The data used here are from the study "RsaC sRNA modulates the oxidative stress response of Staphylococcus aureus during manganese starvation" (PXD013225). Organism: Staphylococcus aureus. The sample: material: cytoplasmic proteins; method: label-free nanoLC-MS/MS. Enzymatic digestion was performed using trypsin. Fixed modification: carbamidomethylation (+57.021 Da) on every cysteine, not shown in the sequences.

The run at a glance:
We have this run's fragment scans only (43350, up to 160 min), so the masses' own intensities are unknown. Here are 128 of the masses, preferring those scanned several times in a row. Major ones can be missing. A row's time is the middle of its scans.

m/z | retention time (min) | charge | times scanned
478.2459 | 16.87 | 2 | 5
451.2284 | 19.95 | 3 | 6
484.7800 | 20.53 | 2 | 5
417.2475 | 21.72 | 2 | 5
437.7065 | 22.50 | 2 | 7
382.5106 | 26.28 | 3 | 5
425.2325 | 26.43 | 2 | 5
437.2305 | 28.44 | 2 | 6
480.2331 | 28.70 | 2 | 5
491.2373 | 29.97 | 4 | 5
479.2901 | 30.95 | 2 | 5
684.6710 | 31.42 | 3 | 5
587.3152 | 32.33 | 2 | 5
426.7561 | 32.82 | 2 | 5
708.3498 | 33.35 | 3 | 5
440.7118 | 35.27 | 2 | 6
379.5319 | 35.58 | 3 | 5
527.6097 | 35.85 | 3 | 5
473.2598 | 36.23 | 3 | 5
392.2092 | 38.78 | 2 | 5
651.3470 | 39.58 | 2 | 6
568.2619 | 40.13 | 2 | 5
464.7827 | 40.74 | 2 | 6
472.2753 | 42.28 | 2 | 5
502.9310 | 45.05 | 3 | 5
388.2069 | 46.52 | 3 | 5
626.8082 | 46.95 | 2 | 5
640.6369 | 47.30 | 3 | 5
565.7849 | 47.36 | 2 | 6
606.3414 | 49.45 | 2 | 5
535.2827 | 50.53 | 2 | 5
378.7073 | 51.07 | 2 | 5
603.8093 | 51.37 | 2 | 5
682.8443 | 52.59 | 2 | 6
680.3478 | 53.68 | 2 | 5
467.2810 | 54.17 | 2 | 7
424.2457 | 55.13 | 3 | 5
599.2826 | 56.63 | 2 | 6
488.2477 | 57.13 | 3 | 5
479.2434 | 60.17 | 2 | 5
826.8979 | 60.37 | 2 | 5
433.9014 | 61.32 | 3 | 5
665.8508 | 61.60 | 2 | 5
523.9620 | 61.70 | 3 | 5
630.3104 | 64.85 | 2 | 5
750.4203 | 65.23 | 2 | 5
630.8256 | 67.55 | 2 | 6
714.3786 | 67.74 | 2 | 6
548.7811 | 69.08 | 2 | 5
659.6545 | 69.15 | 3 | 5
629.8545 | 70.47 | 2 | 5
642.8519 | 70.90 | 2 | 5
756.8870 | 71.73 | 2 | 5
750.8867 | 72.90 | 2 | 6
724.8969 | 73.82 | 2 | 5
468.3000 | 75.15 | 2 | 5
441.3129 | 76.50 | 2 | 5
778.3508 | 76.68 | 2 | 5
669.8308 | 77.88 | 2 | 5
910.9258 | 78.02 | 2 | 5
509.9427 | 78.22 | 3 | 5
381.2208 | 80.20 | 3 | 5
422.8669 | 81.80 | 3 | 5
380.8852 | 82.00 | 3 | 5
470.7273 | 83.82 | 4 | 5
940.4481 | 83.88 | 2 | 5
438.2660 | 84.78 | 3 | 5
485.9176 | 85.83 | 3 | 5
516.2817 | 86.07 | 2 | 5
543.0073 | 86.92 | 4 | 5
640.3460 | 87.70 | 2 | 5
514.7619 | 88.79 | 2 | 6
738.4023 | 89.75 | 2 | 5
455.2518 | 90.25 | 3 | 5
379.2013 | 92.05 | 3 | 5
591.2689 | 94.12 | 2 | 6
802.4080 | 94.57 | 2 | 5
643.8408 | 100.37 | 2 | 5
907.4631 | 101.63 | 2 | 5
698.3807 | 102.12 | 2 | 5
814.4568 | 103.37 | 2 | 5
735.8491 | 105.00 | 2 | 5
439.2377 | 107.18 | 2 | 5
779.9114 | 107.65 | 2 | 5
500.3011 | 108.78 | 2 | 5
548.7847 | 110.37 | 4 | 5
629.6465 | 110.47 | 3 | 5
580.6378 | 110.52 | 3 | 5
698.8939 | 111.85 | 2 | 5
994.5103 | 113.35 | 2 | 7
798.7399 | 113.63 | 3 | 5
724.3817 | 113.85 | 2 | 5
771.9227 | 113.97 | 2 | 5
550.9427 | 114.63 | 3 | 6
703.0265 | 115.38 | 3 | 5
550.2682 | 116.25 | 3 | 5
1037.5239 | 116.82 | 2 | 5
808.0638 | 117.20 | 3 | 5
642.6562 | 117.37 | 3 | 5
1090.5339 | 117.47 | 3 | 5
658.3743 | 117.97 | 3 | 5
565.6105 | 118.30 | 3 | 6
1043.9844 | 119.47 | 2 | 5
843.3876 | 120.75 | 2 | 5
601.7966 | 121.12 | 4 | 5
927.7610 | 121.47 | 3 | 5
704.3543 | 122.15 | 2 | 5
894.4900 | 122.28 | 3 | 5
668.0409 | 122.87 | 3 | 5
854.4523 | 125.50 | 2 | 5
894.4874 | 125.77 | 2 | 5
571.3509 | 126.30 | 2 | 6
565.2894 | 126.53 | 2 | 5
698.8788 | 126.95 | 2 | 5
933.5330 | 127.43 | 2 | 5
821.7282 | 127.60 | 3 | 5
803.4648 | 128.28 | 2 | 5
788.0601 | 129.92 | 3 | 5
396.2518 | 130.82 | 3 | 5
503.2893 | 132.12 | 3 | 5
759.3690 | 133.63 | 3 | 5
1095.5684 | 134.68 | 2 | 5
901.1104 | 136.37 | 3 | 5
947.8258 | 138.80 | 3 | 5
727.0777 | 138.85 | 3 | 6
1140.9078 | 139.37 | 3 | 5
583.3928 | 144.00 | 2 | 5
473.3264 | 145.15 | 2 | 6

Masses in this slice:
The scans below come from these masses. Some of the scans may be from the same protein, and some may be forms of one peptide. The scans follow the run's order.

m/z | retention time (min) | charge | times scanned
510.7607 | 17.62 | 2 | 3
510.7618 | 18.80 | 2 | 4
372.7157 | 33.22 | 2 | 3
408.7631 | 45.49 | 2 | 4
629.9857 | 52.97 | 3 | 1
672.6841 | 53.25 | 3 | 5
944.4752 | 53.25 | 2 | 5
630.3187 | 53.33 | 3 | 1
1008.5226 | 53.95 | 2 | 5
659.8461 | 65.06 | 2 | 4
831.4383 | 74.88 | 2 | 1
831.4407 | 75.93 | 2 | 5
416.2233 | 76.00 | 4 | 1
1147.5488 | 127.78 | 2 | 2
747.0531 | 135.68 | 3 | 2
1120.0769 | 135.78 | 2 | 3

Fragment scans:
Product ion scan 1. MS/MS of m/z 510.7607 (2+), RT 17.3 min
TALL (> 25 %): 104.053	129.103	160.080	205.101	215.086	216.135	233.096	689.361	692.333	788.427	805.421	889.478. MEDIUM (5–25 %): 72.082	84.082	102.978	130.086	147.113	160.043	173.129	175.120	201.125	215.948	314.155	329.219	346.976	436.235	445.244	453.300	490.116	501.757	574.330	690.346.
Peptide: MTVDNNKAK
Reliability: very strong
Could also be: nothing close
Protein: Alkaline shock protein 23 (asp23, P0A0P8)
Annotated peaks: [(72.082, "immonium V"), (84.082, "immonium K-NH3"), (104.053, "immonium M"), (129.103, "y_1-H2O"), (130.086, "y_1-NH3"), (147.113, "y_1"), (201.125, "y_2-NH3"), (205.101, "a_2"), (215.086, "b_2-H2O"), (233.096, "b_2"), (314.155, "b_3-H2O"), (329.219, "y_3-NH3"), (436.235, "y_8-H2O 2+"), (445.244, "y_8 2+"), (501.757, "parent-H2O 2+"), (574.330, "y_5"), (689.361, "y_6"), (788.427, "y_7"), (889.478, "y_8")]

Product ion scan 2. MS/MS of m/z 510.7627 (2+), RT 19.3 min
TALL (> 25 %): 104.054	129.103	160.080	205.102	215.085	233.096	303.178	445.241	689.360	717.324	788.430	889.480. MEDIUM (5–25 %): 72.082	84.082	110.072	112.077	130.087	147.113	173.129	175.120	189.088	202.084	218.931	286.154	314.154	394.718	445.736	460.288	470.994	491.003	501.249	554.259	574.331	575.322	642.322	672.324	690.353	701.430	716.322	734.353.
Same precursor as scan 1, but 2 min later. The peaks in common include scan 1's b_2, y_1, y_5, y_6, y_7, y_8 and y_8 2+.
Peptide: MTVDNNKAK
Reliability: very strong
Could also be: nothing close
Protein: Alkaline shock protein 23 (asp23, P0A0P8)
Annotated peaks: [(72.082, "immonium V"), (84.082, "immonium K-NH3"), (104.054, "immonium M"), (129.103, "y_1-H2O"), (130.087, "y_1-NH3"), (147.113, "y_1"), (205.102, "a_2"), (215.085, "b_2-H2O"), (233.096, "b_2"), (314.154, "b_3-H2O"), (394.718, "y_7 2+"), (445.241, "y_8 2+"), (460.288, "y_4"), (574.331, "y_5"), (689.360, "y_6"), (788.430, "y_7"), (889.480, "y_8")]

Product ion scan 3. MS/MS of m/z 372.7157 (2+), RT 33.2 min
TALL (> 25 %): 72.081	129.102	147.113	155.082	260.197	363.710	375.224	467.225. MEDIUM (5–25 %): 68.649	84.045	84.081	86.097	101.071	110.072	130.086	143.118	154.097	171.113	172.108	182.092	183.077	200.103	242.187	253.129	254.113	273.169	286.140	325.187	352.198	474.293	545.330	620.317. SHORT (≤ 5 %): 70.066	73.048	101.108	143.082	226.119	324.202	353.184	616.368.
Peptide: QAAVDLK
Reliability: very strong
Could also be: nothing close
Protein: Alkaline shock protein 23 (asp23, P0A0P8)
Annotated peaks: [(72.081, "immonium V"), (84.045, "immonium Q-NH3"), (84.081, "immonium K-NH3"), (86.097, "immonium L/I"), (101.071, "a_1"), (101.108, "immonium K"), (129.102, "y_1-H2O"), (130.086, "y_1-NH3"), (143.082, "int AA"), (143.118, "int AV-CO"), (147.113, "y_1"), (171.113, "int AV"), (172.108, "a_2"), (182.092, "b_2-H2O"), (183.077, "b_2-NH3"), (200.103, "b_2"), (242.187, "y_2-H2O"), (253.129, "b_3-H2O"), (254.113, "b_3-NH3"), (260.197, "y_2"), (273.169, "y_5 2+"), (286.140, "int AVD"), (352.198, "b_4-H2O"), (353.184, "b_4-NH3"), (363.710, "parent-H2O 2+"), (375.224, "y_3"), (467.225, "b_5-H2O"), (474.293, "y_4"), (545.330, "y_5"), (616.368, "y_6")]

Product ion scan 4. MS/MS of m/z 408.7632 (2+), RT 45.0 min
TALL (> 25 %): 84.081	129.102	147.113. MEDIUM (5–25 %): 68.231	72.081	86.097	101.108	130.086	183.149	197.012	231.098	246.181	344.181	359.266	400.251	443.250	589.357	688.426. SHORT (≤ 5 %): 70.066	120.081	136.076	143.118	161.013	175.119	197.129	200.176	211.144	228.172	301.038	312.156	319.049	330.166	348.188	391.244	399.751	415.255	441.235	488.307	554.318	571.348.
Peptide: KVTELVK
Reliability: very strong
Could also be: nothing close
Protein: Alkaline shock protein 23 (asp23, P0A0P8)
Annotated peaks: [(72.081, "immonium V"), (84.081, "immonium K-NH3"), (86.097, "immonium L/I"), (101.108, "a_1"), (129.102, "y_1-H2O"), (130.086, "y_1-NH3"), (147.113, "y_1"), (200.176, "a_2"), (211.144, "b_2-NH3"), (228.172, "b_2"), (231.098, "int TE"), (246.181, "y_2"), (312.156, "int VTE-H2O"), (330.166, "int VTE"), (344.181, "int TEL"), (359.266, "y_3"), (400.251, "parent-NH3 2+"), (441.235, "b_4-NH3"), (443.250, "int VTEL"), (488.307, "y_4"), (554.318, "b_5-NH3"), (571.348, "b_5"), (589.357, "y_5"), (688.426, "y_6")]

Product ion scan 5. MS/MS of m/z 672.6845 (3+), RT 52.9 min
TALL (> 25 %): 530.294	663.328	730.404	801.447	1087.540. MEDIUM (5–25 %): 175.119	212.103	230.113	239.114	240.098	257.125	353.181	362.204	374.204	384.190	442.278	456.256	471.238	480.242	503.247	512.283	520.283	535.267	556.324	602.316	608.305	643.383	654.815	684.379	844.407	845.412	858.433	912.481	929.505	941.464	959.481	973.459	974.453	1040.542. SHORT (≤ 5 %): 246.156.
Peptide: KSSAEVQQTQQASIPASQK
Reliability: very strong
Could also be: nothing close
Protein: Similar to outer membrane protein (SAV0307, A0A0H3JQ49)
Annotated peaks: [(212.103, "int QT-H2O"), (230.113, "int QT"), (257.125, "int QQ"), (362.204, "y_3"), (374.204, "b_4"), (384.190, "int PASQ"), (456.256, "y_9-H2O 2+"), (471.238, "b_9-H2O 2+"), (480.242, "b_9 2+"), (503.247, "b_5"), (512.283, "y_5-H2O"), (520.283, "y_10-H2O 2+"), (530.294, "y_5"), (535.267, "b_10-H2O 2+"), (602.316, "b_6"), (608.305, "b_11 2+"), (643.383, "y_6"), (730.404, "y_7"), (801.447, "y_8"), (858.433, "b_8"), (912.481, "y_9-NH3"), (929.505, "y_9"), (941.464, "b_9-H2O"), (959.481, "b_9"), (1040.542, "y_10-NH3"), (1087.540, "b_10")]

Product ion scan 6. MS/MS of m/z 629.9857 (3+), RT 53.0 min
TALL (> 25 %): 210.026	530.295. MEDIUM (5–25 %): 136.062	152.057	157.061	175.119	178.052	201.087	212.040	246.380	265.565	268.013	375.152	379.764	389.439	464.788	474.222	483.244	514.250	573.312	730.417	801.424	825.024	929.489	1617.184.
Against scan 5, this peptide measures about 128.10 Da lighter. Recurring here: that scan's y_5 and y_7. Moved by the same mass: scan 5's b_5 to 375.152 (b_4 here), b_6 to 474.222 (b_5 here).
Peptide: SSAEVQQTQQASIPASQK
Reliability: strong
Could also be: nothing close
Protein: Similar to outer membrane protein (SAV0307, A0A0H3JQ49)
Annotated peaks: [(157.061, "b_2-H2O"), (375.152, "b_4"), (474.222, "b_5"), (530.295, "y_5"), (730.417, "y_7")]

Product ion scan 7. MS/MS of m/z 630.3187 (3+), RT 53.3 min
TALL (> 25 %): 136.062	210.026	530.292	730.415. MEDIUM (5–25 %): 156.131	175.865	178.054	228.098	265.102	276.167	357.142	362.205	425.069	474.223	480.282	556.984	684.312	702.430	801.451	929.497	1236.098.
Peptide: SSAEVQQTQQASIPASQK as its M+1 isotope
Reliability: strong
Could also be: nothing close
Protein: Similar to outer membrane protein (SAV0307, A0A0H3JQ49)
Annotated peaks: [(228.098, "b_3-H2O"), (357.142, "b_4-H2O"), (362.205, "y_3"), (474.223, "b_5"), (530.292, "y_5"), (730.415, "y_7"), (801.451, "y_8"), (929.497, "y_9")]

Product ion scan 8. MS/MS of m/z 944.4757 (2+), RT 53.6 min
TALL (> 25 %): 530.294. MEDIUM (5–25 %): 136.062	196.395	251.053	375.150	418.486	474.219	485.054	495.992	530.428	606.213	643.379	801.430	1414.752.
Same neutral mass as scan 6, at another charge. The peaks in common include scan 6's b_4, b_5 and y_5.
Peptide: SSAEVQQTQQASIPASQK
Reliability: weak
Could also be: nothing close
Protein: Similar to outer membrane protein (SAV0307, A0A0H3JQ49), if the peptide is right
Annotated peaks: [(375.150, "b_4"), (474.219, "b_5"), (530.294, "y_5"), (643.379, "y_6"), (1414.752, "y_13")]

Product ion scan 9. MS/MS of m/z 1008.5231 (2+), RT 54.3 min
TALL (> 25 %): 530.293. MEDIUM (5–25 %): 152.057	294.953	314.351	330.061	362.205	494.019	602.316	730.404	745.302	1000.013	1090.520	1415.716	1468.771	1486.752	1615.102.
The same neutral mass as scan 5, in a different charge state. Recurring here: scan 5's b_6, y_3, y_5 and y_7.
Peptide: KSSAEVQQTQQASIPASQK
Reliability: weak
Could also be: nothing close
Protein: Similar to outer membrane protein (SAV0307, A0A0H3JQ49), if the peptide is right
Annotated peaks: [(362.205, "y_3"), (530.293, "y_5"), (602.316, "b_6"), (730.404, "y_7"), (1000.013, "parent-NH3 2+"), (1486.752, "b_14")]

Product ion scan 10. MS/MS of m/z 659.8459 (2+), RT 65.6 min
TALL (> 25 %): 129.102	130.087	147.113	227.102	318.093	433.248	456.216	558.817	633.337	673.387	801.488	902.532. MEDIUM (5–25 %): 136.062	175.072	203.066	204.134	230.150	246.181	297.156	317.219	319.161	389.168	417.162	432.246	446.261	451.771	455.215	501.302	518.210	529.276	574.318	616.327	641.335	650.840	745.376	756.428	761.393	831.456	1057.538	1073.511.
Peptide: SDDVTKVQEAVK
Reliability: very strong
Could also be: nothing close
Protein: Phosphate acetyltransferase (pta, P65862)
Annotated peaks: [(129.102, "y_1-H2O"), (130.087, "y_1-NH3"), (147.113, "y_1"), (175.072, "a_2"), (203.066, "b_2"), (230.150, "int TK"), (246.181, "y_2"), (317.219, "y_3"), (318.093, "b_3"), (389.168, "a_4"), (417.162, "b_4"), (446.261, "y_4"), (451.771, "y_8 2+"), (501.302, "y_9 2+"), (518.210, "b_5"), (558.817, "y_10 2+"), (574.318, "y_5"), (616.327, "y_11 2+"), (650.840, "parent-H2O 2+"), (673.387, "y_6"), (745.376, "b_7"), (801.488, "y_7"), (902.532, "y_8"), (1073.511, "b_10")]

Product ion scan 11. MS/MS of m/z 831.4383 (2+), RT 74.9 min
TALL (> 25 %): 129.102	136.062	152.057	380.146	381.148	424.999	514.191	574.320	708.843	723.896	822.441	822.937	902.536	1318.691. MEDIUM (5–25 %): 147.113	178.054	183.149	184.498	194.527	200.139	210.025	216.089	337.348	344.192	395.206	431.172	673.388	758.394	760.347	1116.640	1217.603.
Against scan 10, this peptide measures about 343.18 Da heavier. Recurring here: scan 10's y_1, y_5, y_6 and y_8. Moved by the same mass: that scan's b_4 to 760.347 (b_8 here).
Peptide: GSAKSDDVTKVQEAVK
Reliability: very strong
Could also be: nothing close
Protein: Phosphate acetyltransferase (pta, P65862)
Annotated peaks: [(129.102, "y_1-H2O"), (147.113, "y_1"), (200.139, "int AK"), (344.192, "b_4"), (574.320, "y_5"), (673.388, "y_6"), (708.843, "b_14 2+"), (723.896, "y_13 2+"), (758.394, "b_15 2+"), (760.347, "b_8"), (822.441, "parent-H2O 2+"), (822.937, "parent-NH3 2+"), (902.536, "y_8"), (1116.640, "y_10"), (1318.691, "y_12")]

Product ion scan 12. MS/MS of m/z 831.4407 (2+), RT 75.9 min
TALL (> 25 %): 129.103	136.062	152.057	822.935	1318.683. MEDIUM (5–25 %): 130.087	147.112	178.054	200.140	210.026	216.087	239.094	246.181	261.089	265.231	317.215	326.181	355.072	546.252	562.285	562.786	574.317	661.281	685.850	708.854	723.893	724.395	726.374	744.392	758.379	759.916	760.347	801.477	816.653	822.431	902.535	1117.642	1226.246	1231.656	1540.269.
Same precursor as scan 11. The peaks in common include scan 11's b_8, b_14 2+, b_15 2+, y_1, y_5, y_8, y_12 and y_13 2+.
Peptide: GSAKSDDVTKVQEAVK
Reliability: very strong
Could also be: nothing close
Protein: Phosphate acetyltransferase (pta, P65862)
Annotated peaks: [(129.103, "y_1-H2O"), (130.087, "y_1-NH3"), (147.112, "y_1"), (200.140, "int AK"), (246.181, "y_2"), (317.215, "y_3"), (326.181, "b_4-H2O"), (546.252, "b_6"), (574.317, "y_5"), (661.281, "b_7"), (708.854, "b_14 2+"), (723.893, "y_13 2+"), (724.395, "y_13 2+ isotope"), (758.379, "b_15 2+"), (760.347, "b_8"), (801.477, "y_7"), (822.431, "parent-H2O 2+"), (822.935, "parent-NH3 2+"), (902.535, "y_8"), (1231.656, "y_11"), (1318.683, "y_12")]

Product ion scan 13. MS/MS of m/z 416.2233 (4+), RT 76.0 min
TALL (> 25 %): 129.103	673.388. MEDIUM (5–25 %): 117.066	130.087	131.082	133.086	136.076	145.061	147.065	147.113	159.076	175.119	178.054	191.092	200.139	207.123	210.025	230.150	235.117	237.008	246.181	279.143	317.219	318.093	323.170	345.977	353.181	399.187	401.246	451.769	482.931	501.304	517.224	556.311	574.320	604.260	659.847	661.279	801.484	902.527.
The same neutral mass as scan 11, in a different charge state. Recurring here: scan 11's y_1, y_5, y_6 and y_8.
Peptide: GSAKSDDVTKVQEAVK
Reliability: very strong
Could also be: nothing close
Protein: Phosphate acetyltransferase (pta, P65862)
Annotated peaks: [(117.066, "a_2"), (129.103, "y_1-H2O"), (130.087, "y_1-NH3"), (145.061, "b_2"), (147.113, "y_1"), (246.181, "y_2"), (317.219, "y_3"), (318.093, "int SDD"), (401.246, "y_7 2+"), (451.769, "y_8 2+"), (482.931, "y_13 3+"), (501.304, "y_9 2+"), (556.311, "y_5-H2O"), (574.320, "y_5"), (659.847, "y_12 2+"), (661.279, "b_7"), (673.388, "y_6"), (801.484, "y_7"), (902.527, "y_8")]

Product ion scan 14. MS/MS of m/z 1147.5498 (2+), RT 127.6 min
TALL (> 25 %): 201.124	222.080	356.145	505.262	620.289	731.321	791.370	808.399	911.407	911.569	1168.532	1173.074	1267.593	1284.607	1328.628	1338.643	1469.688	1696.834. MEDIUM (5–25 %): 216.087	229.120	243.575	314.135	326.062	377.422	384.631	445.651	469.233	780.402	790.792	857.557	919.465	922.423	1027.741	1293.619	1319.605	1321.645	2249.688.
Peptide: ANLGNQNIMAVAWYQN(deam)SAEAK
Reliability: strong
Could also be: nothing close
Protein: Similar to outer membrane protein (SAV0307, A0A0H3JQ49)
Annotated peaks: [(201.124, "y_2-NH3"), (505.262, "y_5"), (620.289, "y_6"), (731.321, "y_7-NH3"), (808.399, "b_8-NH3"), (911.407, "y_8"), (1168.532, "y_10"), (1267.593, "y_11"), (1338.643, "y_12"), (1469.688, "y_13")]

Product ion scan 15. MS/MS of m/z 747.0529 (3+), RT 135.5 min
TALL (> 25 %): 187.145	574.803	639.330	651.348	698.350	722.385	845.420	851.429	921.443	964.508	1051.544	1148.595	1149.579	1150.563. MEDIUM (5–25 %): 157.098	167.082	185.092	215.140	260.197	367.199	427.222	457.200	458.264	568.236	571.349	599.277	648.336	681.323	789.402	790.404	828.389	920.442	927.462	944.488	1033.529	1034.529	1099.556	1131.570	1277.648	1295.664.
Peptide: LQGDANVFVFPSLEAGNIGYK
Reliability: strong
Could also be: IQGDANVFVFPSLEAGNIGYK, very weak
Leucine and isoleucine cannot be told apart here.
Protein: Phosphate acetyltransferase (pta, P65862)
Annotated peaks (best match): [(157.098, "int PS-CO"), (167.082, "int PS-H2O"), (185.092, "int PS"), (367.199, "y_3"), (427.222, "int PSLE"), (574.803, "y_11 2+"), (599.277, "b_6"), (639.330, "y_12-H2O 2+"), (648.336, "y_12 2+"), (651.348, "y_6"), (681.323, "b_7-NH3"), (698.350, "b_7"), (722.385, "y_7"), (828.389, "b_8-NH3"), (845.420, "b_8"), (851.429, "y_8"), (927.462, "b_9-NH3"), (944.488, "b_9"), (964.508, "y_9"), (1033.529, "y_10-H2O"), (1051.544, "y_10"), (1131.570, "y_11-NH3"), (1148.595, "y_11"), (1277.648, "y_12-H2O"), (1295.664, "y_12")]
Probably co-isolated: TLKDIMAEAEELK (2+, m/z 745.89): b_2 215.140, y_2 260.197, b_4 458.264, b_5 571.349, y_7 789.402, y_8 920.442

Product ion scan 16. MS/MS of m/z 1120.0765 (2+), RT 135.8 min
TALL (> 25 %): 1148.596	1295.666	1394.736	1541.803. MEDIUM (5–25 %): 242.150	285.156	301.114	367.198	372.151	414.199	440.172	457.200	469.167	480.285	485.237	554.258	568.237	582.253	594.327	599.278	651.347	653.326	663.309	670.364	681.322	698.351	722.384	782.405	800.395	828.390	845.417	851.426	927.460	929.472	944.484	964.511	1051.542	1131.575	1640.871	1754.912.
The same neutral mass as scan 15, in a different charge state and at about the same time. The peaks in common include that scan's y_3, y_6, y_7, y_8, y_9, y_10, y_11 and y_12.
Peptide: LQGDANVFVFPSLEAGNIGYK
Reliability: strong
Could also be: IQGDANVFVFPSLEAGNIGYK, very weak
Leucine and isoleucine cannot be told apart here.
Protein: Phosphate acetyltransferase (pta, P65862)
Annotated peaks (best match): [(242.150, "b_2"), (285.156, "int ANV"), (301.114, "int QGD"), (367.198, "y_3"), (372.151, "int QGDA"), (414.199, "b_4"), (480.285, "y_4"), (485.237, "b_5"), (582.253, "b_6-NH3"), (594.327, "y_5"), (599.278, "b_6"), (651.347, "y_6"), (681.322, "b_7-NH3"), (698.351, "b_7"), (722.384, "y_7"), (828.390, "b_8-NH3"), (845.417, "b_8"), (851.426, "y_8"), (927.460, "b_9-NH3"), (944.484, "b_9"), (964.511, "y_9"), (1051.542, "y_10"), (1131.575, "y_11-NH3"), (1148.596, "y_11"), (1295.666, "y_12"), (1394.736, "y_13"), (1541.803, "y_14"), (1640.871, "y_15"), (1754.912, "y_16")]

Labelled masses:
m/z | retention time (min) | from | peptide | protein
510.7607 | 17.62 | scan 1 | MTVDNNKAK | asp23
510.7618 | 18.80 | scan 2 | MTVDNNKAK | asp23
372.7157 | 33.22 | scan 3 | QAAVDLK | asp23
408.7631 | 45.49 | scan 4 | KVTELVK | asp23
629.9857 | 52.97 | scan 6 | SSAEVQQTQQASIPASQK | Similar to outer membrane protein (A0A0H3JQ49)
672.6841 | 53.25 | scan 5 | KSSAEVQQTQQASIPASQK | Similar to outer membrane protein (A0A0H3JQ49)
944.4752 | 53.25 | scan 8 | SSAEVQQTQQASIPASQK (uncertain) | Similar to outer membrane protein (A0A0H3JQ49), if the peptide is right
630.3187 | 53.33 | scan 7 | SSAEVQQTQQASIPASQK as its M+1 isotope | Similar to outer membrane protein (A0A0H3JQ49)
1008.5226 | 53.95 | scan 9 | KSSAEVQQTQQASIPASQK (uncertain) | Similar to outer membrane protein (A0A0H3JQ49), if the peptide is right
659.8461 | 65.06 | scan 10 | SDDVTKVQEAVK | pta
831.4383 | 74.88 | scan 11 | GSAKSDDVTKVQEAVK | pta
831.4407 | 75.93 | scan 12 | GSAKSDDVTKVQEAVK | pta
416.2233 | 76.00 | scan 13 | GSAKSDDVTKVQEAVK | pta
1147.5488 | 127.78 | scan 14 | ANLGNQNIMAVAWYQN(deam)SAEAK | Similar to outer membrane protein (A0A0H3JQ49)
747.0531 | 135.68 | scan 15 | LQGDANVFVFPSLEAGNIGYK | pta
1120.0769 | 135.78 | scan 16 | LQGDANVFVFPSLEAGNIGYK | pta

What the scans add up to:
- Scans 1, 2, 3 and 4: 3 peptides of Alkaline shock protein 23 (asp23, P0A0P8). These scans cover residues 1-9, 96-102 and 117-123 of its 169 residues.
- Scans 5, 6, 7 and 14: 3 peptides of Similar to outer membrane protein (SAV0307, A0A0H3JQ49). These scans cover residues 32-71 of its 296 residues. Scans 8 and 9 may belong here too.
- Scans 10, 11, 12, 13, 15 and 16: 3 peptides of Phosphate acetyltransferase (pta, P65862). These scans cover residues 207-222 and 261-281 of its 328 residues.